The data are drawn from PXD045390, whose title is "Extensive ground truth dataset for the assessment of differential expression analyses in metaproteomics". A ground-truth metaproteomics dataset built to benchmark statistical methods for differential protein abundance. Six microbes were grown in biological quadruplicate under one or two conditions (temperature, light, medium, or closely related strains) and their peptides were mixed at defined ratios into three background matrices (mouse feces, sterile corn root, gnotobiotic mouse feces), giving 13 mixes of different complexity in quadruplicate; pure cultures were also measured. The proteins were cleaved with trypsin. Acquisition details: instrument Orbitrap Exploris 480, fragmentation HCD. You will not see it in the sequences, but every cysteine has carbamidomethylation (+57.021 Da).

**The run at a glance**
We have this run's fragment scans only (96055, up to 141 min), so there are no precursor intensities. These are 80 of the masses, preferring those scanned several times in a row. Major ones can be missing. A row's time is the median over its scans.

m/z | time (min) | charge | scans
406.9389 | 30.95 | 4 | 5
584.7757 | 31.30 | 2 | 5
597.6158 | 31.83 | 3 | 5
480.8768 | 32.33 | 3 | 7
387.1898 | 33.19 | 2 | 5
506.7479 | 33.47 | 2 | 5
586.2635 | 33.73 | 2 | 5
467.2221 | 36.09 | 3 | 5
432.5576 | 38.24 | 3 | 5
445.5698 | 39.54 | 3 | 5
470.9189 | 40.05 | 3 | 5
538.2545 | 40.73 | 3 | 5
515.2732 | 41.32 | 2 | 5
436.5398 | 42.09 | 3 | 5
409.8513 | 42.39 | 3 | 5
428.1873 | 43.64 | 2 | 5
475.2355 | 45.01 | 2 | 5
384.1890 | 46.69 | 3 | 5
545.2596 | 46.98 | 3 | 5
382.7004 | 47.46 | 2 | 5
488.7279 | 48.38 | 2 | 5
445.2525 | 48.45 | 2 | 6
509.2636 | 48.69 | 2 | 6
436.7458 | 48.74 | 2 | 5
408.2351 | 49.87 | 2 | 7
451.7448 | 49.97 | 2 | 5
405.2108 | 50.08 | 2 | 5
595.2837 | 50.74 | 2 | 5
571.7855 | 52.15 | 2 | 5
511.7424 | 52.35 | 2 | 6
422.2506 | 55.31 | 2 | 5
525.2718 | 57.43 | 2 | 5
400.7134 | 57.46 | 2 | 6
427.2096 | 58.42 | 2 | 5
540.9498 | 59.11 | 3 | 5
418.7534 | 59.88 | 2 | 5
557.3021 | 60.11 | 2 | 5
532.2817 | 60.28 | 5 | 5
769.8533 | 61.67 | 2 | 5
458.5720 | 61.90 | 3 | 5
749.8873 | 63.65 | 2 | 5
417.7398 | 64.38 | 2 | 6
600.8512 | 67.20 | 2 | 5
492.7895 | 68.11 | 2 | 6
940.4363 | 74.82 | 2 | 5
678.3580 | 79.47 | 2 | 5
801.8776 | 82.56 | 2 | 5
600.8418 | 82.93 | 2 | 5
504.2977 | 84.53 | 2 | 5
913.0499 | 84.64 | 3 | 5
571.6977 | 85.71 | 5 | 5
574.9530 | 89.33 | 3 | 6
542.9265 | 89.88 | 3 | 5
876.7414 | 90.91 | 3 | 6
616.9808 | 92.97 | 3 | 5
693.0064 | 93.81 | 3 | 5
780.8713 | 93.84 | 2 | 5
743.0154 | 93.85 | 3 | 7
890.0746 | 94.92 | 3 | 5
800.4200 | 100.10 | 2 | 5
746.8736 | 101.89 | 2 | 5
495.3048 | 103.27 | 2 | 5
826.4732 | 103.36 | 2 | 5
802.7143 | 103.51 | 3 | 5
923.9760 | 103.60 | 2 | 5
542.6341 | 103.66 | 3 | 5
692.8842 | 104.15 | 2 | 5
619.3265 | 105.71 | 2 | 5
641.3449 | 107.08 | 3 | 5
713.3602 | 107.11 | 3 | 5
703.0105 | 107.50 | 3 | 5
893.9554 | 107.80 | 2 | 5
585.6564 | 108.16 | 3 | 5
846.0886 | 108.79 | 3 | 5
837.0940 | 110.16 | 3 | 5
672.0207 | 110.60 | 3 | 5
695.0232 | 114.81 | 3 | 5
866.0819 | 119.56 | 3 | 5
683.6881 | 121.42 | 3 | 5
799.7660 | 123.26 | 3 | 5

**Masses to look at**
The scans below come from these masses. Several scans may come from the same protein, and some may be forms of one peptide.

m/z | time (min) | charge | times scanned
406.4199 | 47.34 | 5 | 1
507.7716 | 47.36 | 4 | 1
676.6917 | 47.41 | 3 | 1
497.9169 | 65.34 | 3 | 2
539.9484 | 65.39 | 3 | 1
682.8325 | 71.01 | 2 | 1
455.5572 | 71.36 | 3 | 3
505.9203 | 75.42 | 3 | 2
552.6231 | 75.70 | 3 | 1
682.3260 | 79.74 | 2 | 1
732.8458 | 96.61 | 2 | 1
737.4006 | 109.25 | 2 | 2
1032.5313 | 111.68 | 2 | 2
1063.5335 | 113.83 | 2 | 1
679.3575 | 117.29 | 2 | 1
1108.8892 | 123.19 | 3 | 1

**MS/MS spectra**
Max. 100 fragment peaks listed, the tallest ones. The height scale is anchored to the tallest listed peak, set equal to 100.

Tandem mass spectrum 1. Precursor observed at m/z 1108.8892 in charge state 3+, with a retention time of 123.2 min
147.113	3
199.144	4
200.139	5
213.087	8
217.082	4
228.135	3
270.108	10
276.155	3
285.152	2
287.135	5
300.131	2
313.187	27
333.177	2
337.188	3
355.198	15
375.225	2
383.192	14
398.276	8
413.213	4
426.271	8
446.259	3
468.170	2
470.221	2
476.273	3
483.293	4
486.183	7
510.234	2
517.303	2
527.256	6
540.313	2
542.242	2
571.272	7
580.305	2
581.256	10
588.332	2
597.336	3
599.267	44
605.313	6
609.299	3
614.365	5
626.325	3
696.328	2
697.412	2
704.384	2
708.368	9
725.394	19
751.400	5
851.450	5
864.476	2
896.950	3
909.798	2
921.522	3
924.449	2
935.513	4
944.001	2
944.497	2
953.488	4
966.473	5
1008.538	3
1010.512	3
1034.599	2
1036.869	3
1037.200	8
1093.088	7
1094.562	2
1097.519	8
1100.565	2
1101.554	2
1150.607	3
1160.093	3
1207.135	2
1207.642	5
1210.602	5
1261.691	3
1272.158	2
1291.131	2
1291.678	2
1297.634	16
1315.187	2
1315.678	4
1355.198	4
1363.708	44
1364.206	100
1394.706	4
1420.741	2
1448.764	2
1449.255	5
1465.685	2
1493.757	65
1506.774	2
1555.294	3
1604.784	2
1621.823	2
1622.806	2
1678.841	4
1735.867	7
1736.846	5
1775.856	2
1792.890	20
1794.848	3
Assignments: 147.113 [y1 +K]; 333.177 [y3 +AD]; 446.259 [y4 +L]; 517.303 [y5 +A]; 588.332 [y6 +A]; 751.400 [y7 +Y]; 864.476 [y8 +I]; 935.513 [y9 +A]; 1034.599 [y10 +V]; 1261.691 [y12 +NL]; 944.001 [y18++]; 1093.088 [y21++ +GLQ]; 1150.607 [y22++ +D]; 1207.135 [y23++ +I]; 1315.187 [y25++ +SE]; 1363.708 [y26++ +P]; 1448.764 [y28++ +GL]; 1036.869 [y30+++ +PD]; 217.082 [b2 +TD]; 486.183 [b5 +PDG]; 599.267 [b6 +L]; 696.328 [b7 +P]; 1355.198 [y26-NH3++]; 468.170 [b5-H2O]; 581.256 [b6-H2O]; 571.272 [a6]; 270.108 [internal-PDG]; 355.198 [internal-GLPS]; 383.192 [internal-PDGL]; 542.242 [internal-PSEID]; 944.497 [y18++ iso1]; 1037.200 [y30+++ iso1]; 1207.642 [y23++ iso1]; 1315.678 [y25++ iso1]; 1364.206 [y26++ iso1]; 1449.255 [y28++ iso1]
Suggested sequence: TDPDGLPSEIDGLQGRPEADNLVAIYAALADK (0.99)
Protein: Tryptophan--tRNA ligase (trpS, Q1MMA9, Rhizobium johnstonii)
Probable second peptide in the scan: VVNIGGGQPVSLMDFVETVEK/2 at m/z 1109.57, with 199.144 [b2]; 276.155 [y2]; 313.187 [b3]; 375.225 [y3]; 426.271 [b4]; 476.273 [y4]; 483.293 [b5]; 540.313 [b6]; 597.336 [b7]; 605.313 [y5]; 704.384 [y6]; 725.394 [b8]; 851.450 [y7]; 921.522 [b10]; 966.473 [y8]; 1097.519 [y9]; 1210.602 [y10]; 1297.634 [y11]; 1493.757 [y13]; 1621.823 [y14]; 1678.841 [y15]; 1735.867 [y16]; 1792.890 [y17]

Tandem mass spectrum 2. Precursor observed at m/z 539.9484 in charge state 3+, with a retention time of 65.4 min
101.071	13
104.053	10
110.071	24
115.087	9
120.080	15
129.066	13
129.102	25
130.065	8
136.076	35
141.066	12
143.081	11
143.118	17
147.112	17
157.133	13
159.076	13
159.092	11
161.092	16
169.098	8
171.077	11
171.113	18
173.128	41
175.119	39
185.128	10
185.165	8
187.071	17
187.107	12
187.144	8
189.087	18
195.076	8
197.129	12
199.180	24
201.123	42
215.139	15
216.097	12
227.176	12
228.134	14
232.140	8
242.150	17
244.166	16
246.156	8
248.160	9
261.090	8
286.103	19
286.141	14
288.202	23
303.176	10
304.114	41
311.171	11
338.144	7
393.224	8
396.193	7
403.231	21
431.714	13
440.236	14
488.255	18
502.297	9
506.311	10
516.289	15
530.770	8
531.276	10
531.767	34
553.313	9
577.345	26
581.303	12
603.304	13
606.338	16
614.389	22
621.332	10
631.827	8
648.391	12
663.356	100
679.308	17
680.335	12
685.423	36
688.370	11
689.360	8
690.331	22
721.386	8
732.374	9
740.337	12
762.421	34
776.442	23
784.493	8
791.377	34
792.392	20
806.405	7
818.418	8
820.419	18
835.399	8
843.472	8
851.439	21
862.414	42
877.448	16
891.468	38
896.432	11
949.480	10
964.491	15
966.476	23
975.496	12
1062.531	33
Assignments: 175.119 [y1 +R]; 232.140 [y2 +G]; 303.176 [y3 +A]; 440.236 [y4 +H]; 603.304 [y5 +Y]; 690.331 [y6 +S]; 791.377 [y7 +T]; 396.193 [y7++]; 862.414 [y8 +A]; 431.714 [y8++]; 975.496 [y9 +L]; 488.255 [y9++]; 1062.531 [y10 +S]; 531.767 [y10++]; 581.303 [y11++ +V]; 631.827 [y12++ +T]; 129.066 [b2 +AG]; 242.150 [b3 +L]; 680.335 [y13-NH3++]; 101.071 [a2]; 110.071 [imm(H)]; 136.076 [imm(Y)]
Suggested sequence: AGLNTVSLATSYHAGR (0.99)
Protein: Uncharacterized protein (pRL100423, Q1M783, Rhizobium johnstonii)
Probable second peptide in the scan: TSDIGGFQVR/2 at m/z 540.28, with 189.087 [b2]; 304.114 [b3]; 606.338 [y5]; 663.356 [y6]; 776.442 [y7]; 891.468 [y8]

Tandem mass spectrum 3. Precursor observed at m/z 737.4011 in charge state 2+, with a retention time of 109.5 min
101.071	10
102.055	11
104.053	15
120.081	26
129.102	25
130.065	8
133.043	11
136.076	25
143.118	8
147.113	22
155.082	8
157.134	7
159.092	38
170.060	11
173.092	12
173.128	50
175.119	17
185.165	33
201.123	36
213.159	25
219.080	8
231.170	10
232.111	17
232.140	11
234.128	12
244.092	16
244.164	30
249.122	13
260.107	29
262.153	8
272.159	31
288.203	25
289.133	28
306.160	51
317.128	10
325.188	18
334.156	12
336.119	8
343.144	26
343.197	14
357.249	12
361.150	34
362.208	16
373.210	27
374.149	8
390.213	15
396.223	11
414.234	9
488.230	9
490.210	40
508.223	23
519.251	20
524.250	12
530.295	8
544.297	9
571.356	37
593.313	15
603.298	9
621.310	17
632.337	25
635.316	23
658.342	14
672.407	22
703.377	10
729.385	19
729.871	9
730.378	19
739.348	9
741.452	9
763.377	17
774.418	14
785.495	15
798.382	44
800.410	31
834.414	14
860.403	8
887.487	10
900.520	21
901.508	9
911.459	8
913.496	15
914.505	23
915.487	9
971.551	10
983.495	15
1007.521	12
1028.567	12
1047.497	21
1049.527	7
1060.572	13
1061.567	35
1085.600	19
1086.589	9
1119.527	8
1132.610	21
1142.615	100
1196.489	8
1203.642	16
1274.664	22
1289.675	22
Assignments: 147.113 [y1 +K]; 373.210 [y3 +PE]; 488.230 [y4 +D]; 658.342 [y6 +GI]; 729.385 [y7 +A]; 800.410 [y8 +A]; 913.496 [y9 +I]; 1060.572 [y10 +F]; 201.123 [b2 +SI]; 272.159 [b3 +A]; 343.197 [b4 +A]; 414.234 [b5 +A]; 129.102 [y1-H2O]; 593.313 [y12-NH3++]; 325.188 [b4-H2O]; 396.223 [b5-H2O]; 173.128 [a2]; 244.164 [a3]; 102.055 [imm(E)]; 120.081 [imm(F)]
Suggested sequence: SIAAAFIAAGIDPEK (0.99)
Protein: Tryptophan--tRNA ligase (trpS, Q1MMA9, Rhizobium johnstonii)
Probable second peptide in the scan: WFGGGADLTPVLSR/2 at m/z 738.39, with 175.119 [y1]; 262.153 [y2]; 334.156 [b2]; 571.356 [y5]; 672.407 [y6]; 971.551 [y9]; 1028.567 [y10]; 1085.600 [y11]; 1142.615 [y12]; 1289.675 [y13]

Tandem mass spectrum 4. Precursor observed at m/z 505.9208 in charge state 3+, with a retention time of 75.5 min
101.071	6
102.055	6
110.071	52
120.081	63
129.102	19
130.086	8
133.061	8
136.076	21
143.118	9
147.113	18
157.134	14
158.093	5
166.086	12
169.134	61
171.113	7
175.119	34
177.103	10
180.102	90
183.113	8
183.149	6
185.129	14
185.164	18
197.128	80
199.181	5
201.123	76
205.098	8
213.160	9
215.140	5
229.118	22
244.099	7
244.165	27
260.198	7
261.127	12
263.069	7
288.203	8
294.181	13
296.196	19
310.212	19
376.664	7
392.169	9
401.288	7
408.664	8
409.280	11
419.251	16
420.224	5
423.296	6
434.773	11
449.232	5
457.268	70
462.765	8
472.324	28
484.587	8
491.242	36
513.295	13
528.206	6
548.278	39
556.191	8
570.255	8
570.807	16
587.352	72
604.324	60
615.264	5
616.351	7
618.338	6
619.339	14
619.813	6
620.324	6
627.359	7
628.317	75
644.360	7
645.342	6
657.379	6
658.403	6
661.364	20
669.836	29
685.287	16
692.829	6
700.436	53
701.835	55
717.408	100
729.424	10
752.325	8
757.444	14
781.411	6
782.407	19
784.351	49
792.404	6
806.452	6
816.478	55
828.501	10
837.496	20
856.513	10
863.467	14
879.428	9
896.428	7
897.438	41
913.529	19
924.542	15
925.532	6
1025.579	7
Assignments: 175.119 [y1 +R]; 288.203 [y2 +L]; 401.288 [y3 +I]; 472.324 [y4 +A]; 587.352 [y5 +D]; 294.181 [y5++]; 700.436 [y6 +I]; 837.496 [y7 +H]; 419.251 [y7++]; 462.765 [y8++ +S]; 1025.579 [y9 +T]; 513.295 [y9++]; 570.807 [y10++ +D]; 628.317 [y11++ +D]; 701.835 [y12++ +M[+15.9949]]; 261.127 [b2 +LM[+15.9949]]; 408.664 [b7++]; 158.093 [y1-NH3]; 619.813 [y11-NH3++]; 669.836 [y12-CH4SO++]; 692.829 [y12-H2O++]; 615.264 [b6-CH4SO]; 752.325 [b7-CH4SO]; 484.587 [precursor-CH4SO+++]; 110.071 [imm(H)]
Suggested sequence: LM[+15.9949]DDTSHIDAILR (0.99)
Protein: Tryptophan--tRNA ligase (trpS, Q1MMA9, Rhizobium johnstonii)
Probable second peptide in the scan: VPVIIVCGR/2 at m/z 506.80, with 197.128 [b2]; 296.196 [b3]; 392.169 [y3]; 409.280 [b4]; 491.242 [y4]; 604.324 [y5]; 717.408 [y6]; 816.478 [y7]; 913.529 [y8]

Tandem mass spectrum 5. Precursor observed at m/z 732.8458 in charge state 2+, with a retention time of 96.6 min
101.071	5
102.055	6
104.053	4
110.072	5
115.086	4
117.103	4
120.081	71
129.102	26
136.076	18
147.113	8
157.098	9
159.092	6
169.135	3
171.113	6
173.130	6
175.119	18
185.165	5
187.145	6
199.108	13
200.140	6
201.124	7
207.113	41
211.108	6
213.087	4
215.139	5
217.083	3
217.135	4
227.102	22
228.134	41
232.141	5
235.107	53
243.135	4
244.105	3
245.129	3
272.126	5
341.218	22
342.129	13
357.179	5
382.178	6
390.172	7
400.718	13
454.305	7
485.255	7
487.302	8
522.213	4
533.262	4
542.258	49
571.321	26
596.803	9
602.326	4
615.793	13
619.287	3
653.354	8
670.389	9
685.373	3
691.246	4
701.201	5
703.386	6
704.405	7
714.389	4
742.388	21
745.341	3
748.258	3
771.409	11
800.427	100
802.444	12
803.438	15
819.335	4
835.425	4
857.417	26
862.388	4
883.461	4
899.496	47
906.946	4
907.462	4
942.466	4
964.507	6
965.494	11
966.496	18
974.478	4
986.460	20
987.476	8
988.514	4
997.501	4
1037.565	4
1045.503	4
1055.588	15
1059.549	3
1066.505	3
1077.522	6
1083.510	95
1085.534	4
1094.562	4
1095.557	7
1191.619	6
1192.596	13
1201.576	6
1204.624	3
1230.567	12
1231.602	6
Assignments: 175.119 [y1 +R]; 485.255 [y3 +YF]; 685.373 [y5 +TV]; 742.388 [y6 +G]; 857.417 [y7 +D]; 986.460 [y8 +E]; 1083.510 [y9 +P]; 542.258 [y9++]; 1230.567 [y10 +F]; 615.793 [y10++]; 235.107 [b2 +AY]; 382.178 [b3 +F]; 207.113 [a2]; 342.129 [internal-PED]; 102.055 [imm(E)]; 120.081 [imm(F)]; 136.076 [imm(Y)]
Suggested sequence: AYFPEDGTVYFR (0.99)
Protein: Uncharacterized protein (pRL100423, Q1M783, Rhizobium johnstonii)
Probable second peptide in the scan: VQLIGADGENM[+15.9949]GVVPTDQALR/3 at m/z 733.70, with 228.134 [b2]; 341.218 [b3]; 454.305 [b4]; 487.302 [y4]; 602.326 [y5]; 800.427 [y7]; 899.496 [y8]; 997.501 [b10]; 1055.588 [y10]

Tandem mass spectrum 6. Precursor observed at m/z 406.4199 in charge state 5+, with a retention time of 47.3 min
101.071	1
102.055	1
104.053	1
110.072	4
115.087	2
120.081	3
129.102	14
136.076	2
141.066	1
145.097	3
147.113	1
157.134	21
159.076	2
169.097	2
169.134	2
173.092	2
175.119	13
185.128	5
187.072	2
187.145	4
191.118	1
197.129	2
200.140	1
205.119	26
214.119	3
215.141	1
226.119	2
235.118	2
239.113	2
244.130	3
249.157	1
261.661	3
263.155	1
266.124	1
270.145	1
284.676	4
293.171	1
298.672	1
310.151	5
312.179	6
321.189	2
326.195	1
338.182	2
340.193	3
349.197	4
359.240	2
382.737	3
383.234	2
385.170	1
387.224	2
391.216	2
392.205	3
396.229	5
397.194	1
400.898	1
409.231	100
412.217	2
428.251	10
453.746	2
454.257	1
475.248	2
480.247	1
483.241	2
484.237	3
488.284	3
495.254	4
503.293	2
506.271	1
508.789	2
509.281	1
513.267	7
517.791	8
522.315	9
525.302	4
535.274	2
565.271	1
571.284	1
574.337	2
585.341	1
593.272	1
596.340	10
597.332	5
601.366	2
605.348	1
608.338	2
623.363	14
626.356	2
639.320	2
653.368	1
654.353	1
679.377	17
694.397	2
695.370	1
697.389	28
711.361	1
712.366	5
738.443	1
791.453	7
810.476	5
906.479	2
Assignments: 175.119 [y1 +R]; 359.240 [y3 +LA]; 488.284 [y4 +E]; 601.366 [y5 +L]; 712.366 [y12++]; 475.248 [y12+++]; 173.092 [b2 +AT]; 310.151 [b3 +H]; 506.271 [b5 +VP]; 145.097 [a2]; 101.071 [imm(Q)]; 102.055 [imm(E)]; 110.072 [imm(H)]
Suggested sequence: ATHVPVGEDQKQHLELAR (0.90)
Protein: Tryptophan--tRNA ligase (trpS, Q1MMA9, Rhizobium johnstonii)

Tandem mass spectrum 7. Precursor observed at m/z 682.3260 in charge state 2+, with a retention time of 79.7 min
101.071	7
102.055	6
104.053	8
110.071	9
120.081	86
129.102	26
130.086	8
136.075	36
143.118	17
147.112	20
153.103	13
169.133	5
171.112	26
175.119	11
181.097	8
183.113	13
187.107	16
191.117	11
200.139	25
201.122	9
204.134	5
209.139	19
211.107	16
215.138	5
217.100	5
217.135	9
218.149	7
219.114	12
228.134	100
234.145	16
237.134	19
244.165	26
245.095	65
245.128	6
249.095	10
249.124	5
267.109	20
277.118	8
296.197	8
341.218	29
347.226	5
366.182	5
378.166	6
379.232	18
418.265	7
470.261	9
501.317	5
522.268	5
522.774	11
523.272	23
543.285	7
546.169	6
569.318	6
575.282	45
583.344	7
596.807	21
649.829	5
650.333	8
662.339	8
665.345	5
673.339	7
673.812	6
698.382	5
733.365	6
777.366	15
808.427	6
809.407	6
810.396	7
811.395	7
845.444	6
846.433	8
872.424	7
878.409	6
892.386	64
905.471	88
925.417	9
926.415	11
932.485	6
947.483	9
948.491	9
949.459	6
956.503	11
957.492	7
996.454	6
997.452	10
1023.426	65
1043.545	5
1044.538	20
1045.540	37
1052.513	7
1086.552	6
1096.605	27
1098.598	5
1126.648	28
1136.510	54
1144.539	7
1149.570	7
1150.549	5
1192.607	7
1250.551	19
Assignments: 147.112 [y1 +K]; 234.145 [y2 +S]; 347.226 [y3 +I]; 418.265 [y4 +A]; 662.339 [y6 +ED]; 777.366 [y7 +D]; 892.386 [y8 +D]; 1023.426 [y9 +M]; 1136.510 [y10 +L]; 1250.551 [y11 +N]; 228.134 [b2 +IN]; 341.218 [b3 +L]; 129.102 [y1-H2O]; 130.086 [y1-NH3]; 211.107 [b2-NH3]; 200.139 [a2]; 673.812 [precursor-NH3++]; 102.055 [imm(E)]; 104.053 [imm(M)]
Suggested sequence: INLMDDEDAISK (0.99)
Protein: Tryptophan--tRNA ligase (trpS, Q1MMA9, Rhizobium johnstonii)

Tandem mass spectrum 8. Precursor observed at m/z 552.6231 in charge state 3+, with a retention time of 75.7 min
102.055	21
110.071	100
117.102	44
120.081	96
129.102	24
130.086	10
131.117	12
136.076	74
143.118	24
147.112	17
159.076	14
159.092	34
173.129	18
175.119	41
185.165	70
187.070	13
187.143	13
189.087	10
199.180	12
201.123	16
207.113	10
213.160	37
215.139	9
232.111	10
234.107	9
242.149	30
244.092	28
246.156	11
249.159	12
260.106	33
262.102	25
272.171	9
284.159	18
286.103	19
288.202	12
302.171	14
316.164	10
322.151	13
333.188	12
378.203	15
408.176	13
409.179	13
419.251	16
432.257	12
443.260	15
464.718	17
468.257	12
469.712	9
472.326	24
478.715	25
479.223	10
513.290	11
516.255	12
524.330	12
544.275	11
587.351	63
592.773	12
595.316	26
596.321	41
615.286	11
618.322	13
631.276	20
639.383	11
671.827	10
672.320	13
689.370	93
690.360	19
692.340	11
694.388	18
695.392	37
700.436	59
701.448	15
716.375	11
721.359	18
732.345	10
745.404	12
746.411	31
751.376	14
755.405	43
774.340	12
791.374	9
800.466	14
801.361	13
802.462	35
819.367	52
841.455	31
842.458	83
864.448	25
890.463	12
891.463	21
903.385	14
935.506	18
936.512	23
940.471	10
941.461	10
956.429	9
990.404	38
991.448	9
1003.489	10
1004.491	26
Against scan 4, the neutral mass is about 140.11 Da heavier. Shared peaks include that scan's y1, y2, y4, y5, y6, y7++ and y9++. Shifted by that mass, divided by the ion's charge: that scan's b7++ to 478.715 (b8++ here).
Assignments: 175.119 [y1 +R]; 288.202 [y2 +L]; 472.326 [y4 +AI]; 587.351 [y5 +D]; 700.436 [y6 +I]; 419.251 [y7++ +H]; 513.290 [y9++ +TS]; 201.123 [b3++ +RLM]; 516.255 [b4 +D]; 631.276 [b5 +D]; 732.345 [b6 +T]; 819.367 [b7 +S]; 956.429 [b8 +H]; 478.715 [b8++]; 592.773 [b10++ +ID]; 801.361 [b7-H2O]; 469.712 [b8-H2O++]; 791.374 [a7]; 110.071 [imm(H)]
Suggested sequence: RLMDDTSHIDAILR (0.99)
Protein: Tryptophan--tRNA ligase (trpS, Q1MMA9, Rhizobium johnstonii)

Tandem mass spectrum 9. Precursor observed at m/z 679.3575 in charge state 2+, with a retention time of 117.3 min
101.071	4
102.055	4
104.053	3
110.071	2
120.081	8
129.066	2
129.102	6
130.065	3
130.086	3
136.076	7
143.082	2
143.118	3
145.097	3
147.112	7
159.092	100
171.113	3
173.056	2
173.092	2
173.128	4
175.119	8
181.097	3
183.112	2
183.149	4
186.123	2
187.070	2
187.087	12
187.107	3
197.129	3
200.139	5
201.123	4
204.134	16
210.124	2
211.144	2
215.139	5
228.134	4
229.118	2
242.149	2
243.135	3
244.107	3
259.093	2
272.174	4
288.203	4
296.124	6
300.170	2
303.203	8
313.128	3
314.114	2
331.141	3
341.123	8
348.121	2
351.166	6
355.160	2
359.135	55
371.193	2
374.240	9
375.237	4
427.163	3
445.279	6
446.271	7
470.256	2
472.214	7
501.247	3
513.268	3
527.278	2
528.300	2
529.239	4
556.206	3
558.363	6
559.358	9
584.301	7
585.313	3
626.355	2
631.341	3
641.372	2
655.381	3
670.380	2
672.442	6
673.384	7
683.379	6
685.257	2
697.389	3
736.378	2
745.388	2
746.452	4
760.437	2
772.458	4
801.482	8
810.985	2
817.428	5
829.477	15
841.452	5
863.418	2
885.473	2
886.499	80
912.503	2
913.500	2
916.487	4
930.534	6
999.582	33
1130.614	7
Assignments: 147.112 [y1 +K]; 204.134 [y2 +G]; 303.203 [y3 +V]; 374.240 [y4 +A]; 445.279 [y5 +A]; 558.363 [y6 +L]; 673.384 [y7 +D]; 772.458 [y8 +V]; 829.477 [y9 +G]; 886.499 [y10 +G]; 999.582 [y11 +L]; 173.056 [b2 +DG]; 359.135 [b3 +W]; 472.214 [b4 +L]; 529.239 [b5 +G]; 129.102 [y1-H2O]; 130.086 [y1-NH3]; 186.123 [y2-H2O]; 187.107 [y2-NH3]; 655.381 [y7-H2O]; 341.123 [b3-H2O]; 331.141 [a3]; 501.247 [a5]; 143.082 [internal-AA]; 143.118 [internal-LG-CO]; 171.113 [internal-LG]; 201.123 [internal-DL-CO]; 228.134 [internal-LGG]; 229.118 [internal-DL]; 242.149 [internal-AAV]; 244.107 [internal-GW]; 272.174 [internal-WL-CO]; 300.170 [internal-WL]; 371.193 [internal-DLAA]; 159.092 [imm(W)]
Suggested sequence: DGWLGGVDLAAVGK (0.99)
Protein: Uncharacterized protein (pRL100423, Q1M783, Rhizobium johnstonii)

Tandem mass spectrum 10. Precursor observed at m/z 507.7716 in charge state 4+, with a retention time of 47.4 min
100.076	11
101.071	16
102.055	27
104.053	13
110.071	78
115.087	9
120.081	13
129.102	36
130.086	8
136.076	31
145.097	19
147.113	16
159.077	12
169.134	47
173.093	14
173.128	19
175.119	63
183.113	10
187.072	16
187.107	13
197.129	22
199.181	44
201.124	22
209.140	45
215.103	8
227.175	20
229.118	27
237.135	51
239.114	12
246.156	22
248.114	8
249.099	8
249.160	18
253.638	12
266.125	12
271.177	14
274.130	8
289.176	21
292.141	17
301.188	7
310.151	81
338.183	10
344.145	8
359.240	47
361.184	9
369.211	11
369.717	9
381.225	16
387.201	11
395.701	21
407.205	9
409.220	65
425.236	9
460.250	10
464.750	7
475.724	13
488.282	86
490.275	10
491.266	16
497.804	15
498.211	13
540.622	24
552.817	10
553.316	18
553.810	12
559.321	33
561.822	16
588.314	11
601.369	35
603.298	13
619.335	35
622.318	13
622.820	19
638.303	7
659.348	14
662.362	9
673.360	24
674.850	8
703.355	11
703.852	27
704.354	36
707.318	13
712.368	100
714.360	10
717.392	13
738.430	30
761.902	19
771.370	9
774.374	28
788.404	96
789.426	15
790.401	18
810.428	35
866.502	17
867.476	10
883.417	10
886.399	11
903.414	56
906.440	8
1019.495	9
Same neutral mass as scan 6, in a different charge state and at about the same time. Shared peaks include scan 6's b2, b3, y1, y3, y4, y5 and y12++.
Assignments: 175.119 [y1 +R]; 246.156 [y2 +A]; 359.240 [y3 +L]; 488.282 [y4 +E]; 601.369 [y5 +L]; 301.188 [y5++]; 738.430 [y6 +H]; 369.717 [y6++]; 561.822 [y9++ +QKQ]; 619.335 [y10++ +D]; 712.368 [y12++ +GE]; 761.902 [y13++ +V]; 810.428 [y14++ +P]; 540.622 [y14+++]; 464.750 [y16++++ +HV]; 173.093 [b2 +AT]; 310.151 [b3 +H]; 409.220 [b4 +V]; 253.638 [b5++ +P]; 662.362 [b7 +VG]; 906.440 [b9 +ED]; 714.360 [b13++]; 425.236 [y7-NH3++]; 552.817 [y9-H2O++]; 674.850 [y11-H2O++]; 703.852 [y12-NH3++]; 292.141 [b3-H2O]; 387.201 [b8-H2O++]; 145.097 [a2]; 381.225 [a4]; 159.077 [internal-GE-CO]; 169.134 [internal-VP-CO]; 187.072 [internal-GE]; 197.129 [internal-VP]; 209.140 [internal-HV-CO]; 237.135 [internal-HV]; 239.114 [internal-TH]; 266.125 [internal-QH]; 338.183 [internal-THV]; 101.071 [imm(Q)]; 102.055 [imm(E)]; 110.071 [imm(H)]; 704.354 [y12-NH3++ iso1]
Suggested sequence: ATHVPVGEDQKQHLELAR (0.99)
Protein: Tryptophan--tRNA ligase (trpS, Q1MMA9, Rhizobium johnstonii)

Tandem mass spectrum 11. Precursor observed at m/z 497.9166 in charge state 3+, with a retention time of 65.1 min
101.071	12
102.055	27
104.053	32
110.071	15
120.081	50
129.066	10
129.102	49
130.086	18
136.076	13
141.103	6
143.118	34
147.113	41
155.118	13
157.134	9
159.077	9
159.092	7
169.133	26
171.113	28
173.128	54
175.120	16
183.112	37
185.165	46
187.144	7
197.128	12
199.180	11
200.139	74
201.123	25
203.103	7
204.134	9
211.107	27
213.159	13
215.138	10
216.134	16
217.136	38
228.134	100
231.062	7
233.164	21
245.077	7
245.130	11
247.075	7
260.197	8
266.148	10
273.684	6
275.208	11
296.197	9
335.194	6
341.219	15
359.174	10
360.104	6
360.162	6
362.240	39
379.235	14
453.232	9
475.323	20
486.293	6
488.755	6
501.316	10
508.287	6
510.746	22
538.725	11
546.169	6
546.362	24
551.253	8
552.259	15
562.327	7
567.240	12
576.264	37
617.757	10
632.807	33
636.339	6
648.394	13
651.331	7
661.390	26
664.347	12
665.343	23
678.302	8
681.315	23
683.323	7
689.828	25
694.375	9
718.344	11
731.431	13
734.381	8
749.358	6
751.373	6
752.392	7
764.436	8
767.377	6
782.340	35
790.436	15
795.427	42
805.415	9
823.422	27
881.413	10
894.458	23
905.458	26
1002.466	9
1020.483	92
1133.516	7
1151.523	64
Compared with scan 7, the neutral mass is about 128.09 Da heavier. The peaks in common include that scan's b2, b3 and y1. Shifted by that mass: scan 7's y2 to 362.240 (y3 here), y3 to 475.323 (y4 here), y4 to 546.362 (y5 here), y6 to 790.436 (y7 here), y7 to 905.458 (y8 here).
Assignments: 147.113 [y1 +K]; 275.208 [y2 +K]; 362.240 [y3 +S]; 475.323 [y4 +I]; 546.362 [y5 +A]; 273.684 [y5++]; 661.390 [y6 +D]; 790.436 [y7 +E]; 905.458 [y8 +D]; 453.232 [y8++]; 1020.483 [y9 +D]; 510.746 [y9++]; 1151.523 [y10 +M]; 576.264 [y10++]; 632.807 [y11++ +L]; 689.828 [y12++ +N]; 228.134 [b2 +IN]; 341.219 [b3 +L]; 129.102 [y1-H2O]; 130.086 [y1-NH3]; 1002.466 [y9-H2O]; 1133.516 [y10-H2O]; 681.315 [y12-NH3++]; 211.107 [b2-NH3]; 200.139 [a2]; 173.128 [internal-IS-CO]; 183.112 [internal-IS-H2O]; 201.123 [internal-IS]; 216.134 [internal-SK]; 217.136 [internal-LM-CO]; 231.062 [internal-DD]; 245.077 [internal-DE]; 245.130 [internal-LM]; 247.075 [internal-MD]; 359.174 [internal-NLM]; 360.104 [internal-DDE]; 102.055 [imm(E)]; 104.053 [imm(M)]
Suggested sequence: INLMDDEDAISKK (0.99)
Protein: Tryptophan--tRNA ligase (trpS, Q1MMA9, Rhizobium johnstonii)

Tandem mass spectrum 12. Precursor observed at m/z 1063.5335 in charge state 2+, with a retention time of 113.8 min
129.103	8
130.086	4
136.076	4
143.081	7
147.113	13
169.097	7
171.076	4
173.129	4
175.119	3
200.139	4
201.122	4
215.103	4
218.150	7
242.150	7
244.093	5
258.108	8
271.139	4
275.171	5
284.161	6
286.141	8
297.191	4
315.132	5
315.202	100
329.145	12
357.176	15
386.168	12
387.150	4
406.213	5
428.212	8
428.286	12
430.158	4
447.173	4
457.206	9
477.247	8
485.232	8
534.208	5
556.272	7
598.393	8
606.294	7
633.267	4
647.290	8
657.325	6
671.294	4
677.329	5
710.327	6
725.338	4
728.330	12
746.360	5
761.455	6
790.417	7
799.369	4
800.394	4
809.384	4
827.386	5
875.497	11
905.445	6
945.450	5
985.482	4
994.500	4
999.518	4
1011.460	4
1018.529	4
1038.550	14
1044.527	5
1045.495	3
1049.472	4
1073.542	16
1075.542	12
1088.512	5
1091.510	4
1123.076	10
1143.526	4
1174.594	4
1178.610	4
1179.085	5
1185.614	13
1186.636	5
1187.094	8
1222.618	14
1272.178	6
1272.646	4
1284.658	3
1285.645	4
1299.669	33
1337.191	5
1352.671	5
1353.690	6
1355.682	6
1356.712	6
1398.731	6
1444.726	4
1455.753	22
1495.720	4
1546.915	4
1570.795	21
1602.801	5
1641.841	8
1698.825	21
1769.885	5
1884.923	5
Assignments: 147.113 [y1 +K]; 218.150 [y2 +A]; 315.202 [y3 +P]; 428.286 [y4 +I]; 598.393 [y6 +GL]; 761.455 [y7 +Y]; 875.497 [y8 +N]; 1038.550 [y9 +Y]; 1185.614 [y10 +F]; 1299.669 [y11 +N]; 1398.731 [y12 +V]; 1455.753 [y13 +G]; 1570.795 [y14 +D]; 1641.841 [y15 +A]; 1698.825 [y16 +G]; 1769.885 [y17 +A]; 1884.923 [y18 +D]; 143.081 [b2 +AA]; 242.150 [b3 +V]; 357.176 [b4 +D]; 428.212 [b5 +A]; 485.232 [b6 +G]; 556.272 [b7 +A]; 671.294 [b8 +D]; 728.330 [b9 +G]; 827.386 [b10 +V]; 1088.512 [b12 +NF]; 129.103 [y1-H2O]; 130.086 [y1-NH3]; 200.139 [y2-H2O]; 201.122 [y2-NH3]; 297.191 [y3-H2O]; 809.384 [b10-H2O]; 169.097 [internal-PA]; 215.103 [internal-VD]; 244.093 [internal-DAG]; 271.139 [internal-GVN]; 286.141 [internal-AVD]; 315.132 [internal-DAGA]; 386.168 [internal-DGVN]; 136.076 [imm(Y)]
Suggested sequence: AAVDAGADGVNFYNYGLIPAK (0.99)
Protein: Uncharacterized protein (pRL100423, Q1M783, Rhizobium johnstonii)
Probable second peptide in the scan: ISTSEEVAQVGTISANGDKQVGLDIAEAMQK/3 at m/z 1063.87, with 275.171 [y2]; 406.213 [y3]; 477.247 [y4]; 606.294 [y5]; 647.290 [b6]; 677.329 [y6]; 746.360 [b7]; 790.417 [y7]; 945.450 [b9]; 1018.529 [y9]; 1075.542 [y10]

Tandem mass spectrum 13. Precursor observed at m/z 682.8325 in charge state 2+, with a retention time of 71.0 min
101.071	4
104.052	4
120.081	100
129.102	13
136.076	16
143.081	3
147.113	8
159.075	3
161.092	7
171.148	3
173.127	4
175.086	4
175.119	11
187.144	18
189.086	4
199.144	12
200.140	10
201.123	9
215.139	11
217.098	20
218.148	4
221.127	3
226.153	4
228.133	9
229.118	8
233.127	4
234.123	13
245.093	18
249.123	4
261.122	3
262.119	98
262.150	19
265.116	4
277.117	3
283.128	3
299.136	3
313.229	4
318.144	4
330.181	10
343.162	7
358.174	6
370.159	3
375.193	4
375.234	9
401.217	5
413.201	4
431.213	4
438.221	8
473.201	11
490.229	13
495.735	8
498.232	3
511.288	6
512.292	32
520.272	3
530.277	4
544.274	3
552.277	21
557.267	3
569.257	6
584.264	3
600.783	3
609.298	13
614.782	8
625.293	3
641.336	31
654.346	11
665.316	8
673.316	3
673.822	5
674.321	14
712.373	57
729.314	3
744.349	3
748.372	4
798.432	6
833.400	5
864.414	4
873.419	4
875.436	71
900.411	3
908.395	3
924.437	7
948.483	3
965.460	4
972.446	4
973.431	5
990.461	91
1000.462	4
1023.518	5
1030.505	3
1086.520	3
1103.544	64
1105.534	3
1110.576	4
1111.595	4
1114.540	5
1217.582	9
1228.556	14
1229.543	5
Assignments: 175.119 [y1 +R]; 262.150 [y2 +S]; 375.234 [y3 +I]; 512.292 [y4 +H]; 641.336 [y5 +E]; 712.373 [y6 +A]; 875.436 [y7 +Y]; 438.221 [y7++]; 990.461 [y8 +D]; 495.735 [y8++]; 1103.544 [y9 +L]; 552.277 [y9++]; 1217.582 [y10 +N]; 609.298 [y10++]; 262.119 [b2 +FN]; 490.229 [b4 +LD]; 972.446 [y8-H2O]; 973.431 [y8-NH3]; 1086.520 [y9-NH3]; 600.783 [y10-NH3++]; 245.093 [b2-NH3]; 358.174 [b3-NH3]; 473.201 [b4-NH3]; 234.123 [a2]; 673.822 [precursor-H2O++]; 674.321 [precursor-NH3++]; 173.127 [internal-IS-CO]; 200.140 [internal-NL-CO]; 201.123 [internal-IS]; 228.133 [internal-NL]; 229.118 [internal-LD]; 343.162 [internal-NLD]; 120.081 [imm(F)]; 136.076 [imm(Y)]
Suggested sequence: FNLDYAEHISR (0.99)
Protein: Tryptophan--tRNA ligase (trpS, Q1MMA9, Rhizobium johnstonii)

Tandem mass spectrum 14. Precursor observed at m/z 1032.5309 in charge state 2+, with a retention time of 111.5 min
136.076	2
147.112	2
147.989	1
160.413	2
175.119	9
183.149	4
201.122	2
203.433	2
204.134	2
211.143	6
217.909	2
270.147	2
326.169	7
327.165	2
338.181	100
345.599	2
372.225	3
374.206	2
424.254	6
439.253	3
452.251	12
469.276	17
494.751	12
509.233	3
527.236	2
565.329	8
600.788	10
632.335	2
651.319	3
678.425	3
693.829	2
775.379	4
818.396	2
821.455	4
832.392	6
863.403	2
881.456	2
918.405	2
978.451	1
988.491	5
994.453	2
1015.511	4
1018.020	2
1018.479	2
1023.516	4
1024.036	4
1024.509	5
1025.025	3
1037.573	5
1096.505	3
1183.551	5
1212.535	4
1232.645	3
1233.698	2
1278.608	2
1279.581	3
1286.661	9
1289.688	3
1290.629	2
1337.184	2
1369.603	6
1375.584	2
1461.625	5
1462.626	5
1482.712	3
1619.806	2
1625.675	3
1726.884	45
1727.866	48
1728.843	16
Assignments: nothing assigned
Suggested sequence: unknown

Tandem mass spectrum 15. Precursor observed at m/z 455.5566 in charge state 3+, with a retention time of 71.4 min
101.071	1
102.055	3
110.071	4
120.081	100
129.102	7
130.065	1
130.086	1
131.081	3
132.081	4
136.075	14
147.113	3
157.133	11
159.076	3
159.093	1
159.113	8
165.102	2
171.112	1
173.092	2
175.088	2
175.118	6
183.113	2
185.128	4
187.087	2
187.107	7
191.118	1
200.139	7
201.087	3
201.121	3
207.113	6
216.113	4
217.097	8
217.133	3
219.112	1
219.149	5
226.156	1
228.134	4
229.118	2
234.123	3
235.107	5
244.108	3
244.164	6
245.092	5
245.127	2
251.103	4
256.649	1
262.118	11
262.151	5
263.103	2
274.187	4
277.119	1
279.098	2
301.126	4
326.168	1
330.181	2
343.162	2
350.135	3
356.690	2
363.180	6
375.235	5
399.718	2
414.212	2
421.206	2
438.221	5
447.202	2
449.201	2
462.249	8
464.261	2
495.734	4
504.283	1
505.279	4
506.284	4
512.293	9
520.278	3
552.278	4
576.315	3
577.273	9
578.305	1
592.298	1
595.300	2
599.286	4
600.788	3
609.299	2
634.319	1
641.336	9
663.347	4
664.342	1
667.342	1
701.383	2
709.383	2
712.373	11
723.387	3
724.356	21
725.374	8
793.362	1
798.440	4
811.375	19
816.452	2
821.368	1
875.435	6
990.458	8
The same neutral mass as scan 13, at another charge and at about the same time. Shared peaks include that scan's y5, y6, y7, y7++, y8, y8++, y9++ and y10++.
Assignments: 175.118 [y1 +R]; 262.151 [y2 +S]; 375.235 [y3 +I]; 512.293 [y4 +H]; 256.649 [y4++]; 641.336 [y5 +E]; 712.373 [y6 +A]; 356.690 [y6++]; 875.435 [y7 +Y]; 438.221 [y7++]; 990.458 [y8 +D]; 495.734 [y8++]; 552.278 [y9++ +L]; 609.299 [y10++ +N]; 262.118 [b2 +FN]; 245.127 [y2-NH3]; 600.788 [y10-NH3++]; 244.108 [b2-H2O]; 245.092 [b2-NH3]; 234.123 [a2]; 173.092 [internal-AE-CO]; 183.113 [internal-IS-H2O]; 200.139 [internal-NL-CO]; 201.087 [internal-AE]; 201.121 [internal-IS]; 207.113 [internal-YA-CO]; 228.134 [internal-NL]; 229.118 [internal-LD]; 235.107 [internal-YA]; 251.103 [internal-DY-CO]; 279.098 [internal-DY]; 343.162 [internal-NLD]; 350.135 [internal-DYA]; 102.055 [imm(E)]; 110.071 [imm(H)]; 120.081 [imm(F)]; 136.075 [imm(Y)]
Suggested sequence: FNLDYAEHISR (0.99)
Protein: Tryptophan--tRNA ligase (trpS, Q1MMA9, Rhizobium johnstonii)
Probable second peptide in the scan: VSFDVGMR/2 at m/z 455.73, with 187.107 [b2]; 363.180 [y3]; 449.201 [b4]; 462.249 [y4]; 577.273 [y5]; 811.375 [y7]

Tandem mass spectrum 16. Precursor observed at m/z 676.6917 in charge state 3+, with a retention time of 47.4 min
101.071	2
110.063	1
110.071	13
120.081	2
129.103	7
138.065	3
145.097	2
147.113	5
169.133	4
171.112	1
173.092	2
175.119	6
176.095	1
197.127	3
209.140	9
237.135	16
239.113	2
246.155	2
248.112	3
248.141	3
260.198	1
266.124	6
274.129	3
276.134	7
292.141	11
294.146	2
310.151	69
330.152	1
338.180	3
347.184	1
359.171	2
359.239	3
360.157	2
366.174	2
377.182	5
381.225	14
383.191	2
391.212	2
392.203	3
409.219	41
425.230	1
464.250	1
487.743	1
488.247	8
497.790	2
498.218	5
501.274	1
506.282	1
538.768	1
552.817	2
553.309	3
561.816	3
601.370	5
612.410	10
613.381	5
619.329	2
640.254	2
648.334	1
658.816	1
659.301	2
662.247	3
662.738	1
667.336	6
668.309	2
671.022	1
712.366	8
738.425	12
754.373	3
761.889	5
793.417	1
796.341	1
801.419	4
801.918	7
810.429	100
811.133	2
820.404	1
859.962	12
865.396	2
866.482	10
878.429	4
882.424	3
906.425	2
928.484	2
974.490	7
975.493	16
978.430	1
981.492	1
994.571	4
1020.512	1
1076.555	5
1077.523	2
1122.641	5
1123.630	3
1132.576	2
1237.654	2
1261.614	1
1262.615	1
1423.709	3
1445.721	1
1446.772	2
Same neutral mass as scan 10, at another charge and at about the same time. Shared peaks include scan 10's y3, y5, y6, y9++, y10++, y12++, y13++ and y14++.
Assignments: 175.119 [y1 +R]; 246.155 [y2 +A]; 359.239 [y3 +L]; 601.370 [y5 +LE]; 738.425 [y6 +H]; 866.482 [y7 +Q]; 994.571 [y8 +K]; 497.790 [y8++]; 1122.641 [y9 +Q]; 561.816 [y9++]; 1237.654 [y10 +D]; 619.329 [y10++]; 1423.709 [y12 +GE]; 712.366 [y12++]; 761.889 [y13++ +V]; 810.429 [y14++ +P]; 859.962 [y15++ +V]; 928.484 [y16++ +H]; 173.092 [b2 +AT]; 310.151 [b3 +H]; 409.219 [b4 +V]; 506.282 [b5 +P]; 906.425 [b9]; 425.230 [y7-NH3++]; 552.817 [y9-H2O++]; 553.309 [y9-NH3++]; 801.419 [y14-H2O++]; 801.918 [y14-NH3++]; 292.141 [b3-H2O]; 391.212 [b4-H2O]; 145.097 [a2]; 381.225 [a4]; 878.429 [a9]; 671.022 [precursor-NH3+++]; 169.133 [internal-VP-CO]; 197.127 [internal-VP]; 209.140 [internal-HV-CO]; 237.135 [internal-HV]; 239.113 [internal-TH]; 266.124 [internal-QH]; 338.180 [internal-THV]; 383.191 [internal-PVGE]; 498.218 [internal-PVGED]; 101.071 [imm(Q)]; 110.071 [imm(H)]
Suggested sequence: ATHVPVGEDQKQHLELAR (0.99)
Protein: Tryptophan--tRNA ligase (trpS, Q1MMA9, Rhizobium johnstonii)

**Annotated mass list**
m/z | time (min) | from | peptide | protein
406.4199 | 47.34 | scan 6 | ATHVPVGEDQKQHLELAR | trpS
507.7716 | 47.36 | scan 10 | ATHVPVGEDQKQHLELAR | trpS
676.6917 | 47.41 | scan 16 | ATHVPVGEDQKQHLELAR | trpS
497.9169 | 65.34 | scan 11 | INLMDDEDAISKK | trpS
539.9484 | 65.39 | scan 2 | AGLNTVSLATSYHAGR | Uncharacterized protein (Q1M783)
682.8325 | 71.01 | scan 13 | FNLDYAEHISR | trpS
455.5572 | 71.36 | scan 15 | FNLDYAEHISR | trpS
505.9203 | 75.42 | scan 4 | LM[+15.9949]DDTSHIDAILR | trpS
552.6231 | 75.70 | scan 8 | RLMDDTSHIDAILR | trpS
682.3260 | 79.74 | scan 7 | INLMDDEDAISK | trpS
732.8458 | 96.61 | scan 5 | AYFPEDGTVYFR | Uncharacterized protein (Q1M783)
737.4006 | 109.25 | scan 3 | SIAAAFIAAGIDPEK | trpS
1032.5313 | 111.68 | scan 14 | unknown | -
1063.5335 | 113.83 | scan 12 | AAVDAGADGVNFYNYGLIPAK | Uncharacterized protein (Q1M783)
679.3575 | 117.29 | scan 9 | DGWLGGVDLAAVGK | Uncharacterized protein (Q1M783)
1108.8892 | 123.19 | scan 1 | TDPDGLPSEIDGLQGRPEADNLVAIYAALADK | trpS

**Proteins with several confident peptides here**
- Scans 1, 3, 4, 6, 7, 8, 10, 11, 13, 15 and 16: 8 peptides of Tryptophan--tRNA ligase (trpS, Q1MMA9, Rhizobium johnstonii). These scans cover residues 64-78, 143-160, 166-176, 229-241, 247-278 and 316-329 of its 354 residues.
- Scans 2, 5, 9 and 12: 4 peptides of Uncharacterized protein (pRL100423, Q1M783, Rhizobium johnstonii). These scans cover residues 28-43, 54-65, 291-304 and 361-381 of its 394 residues.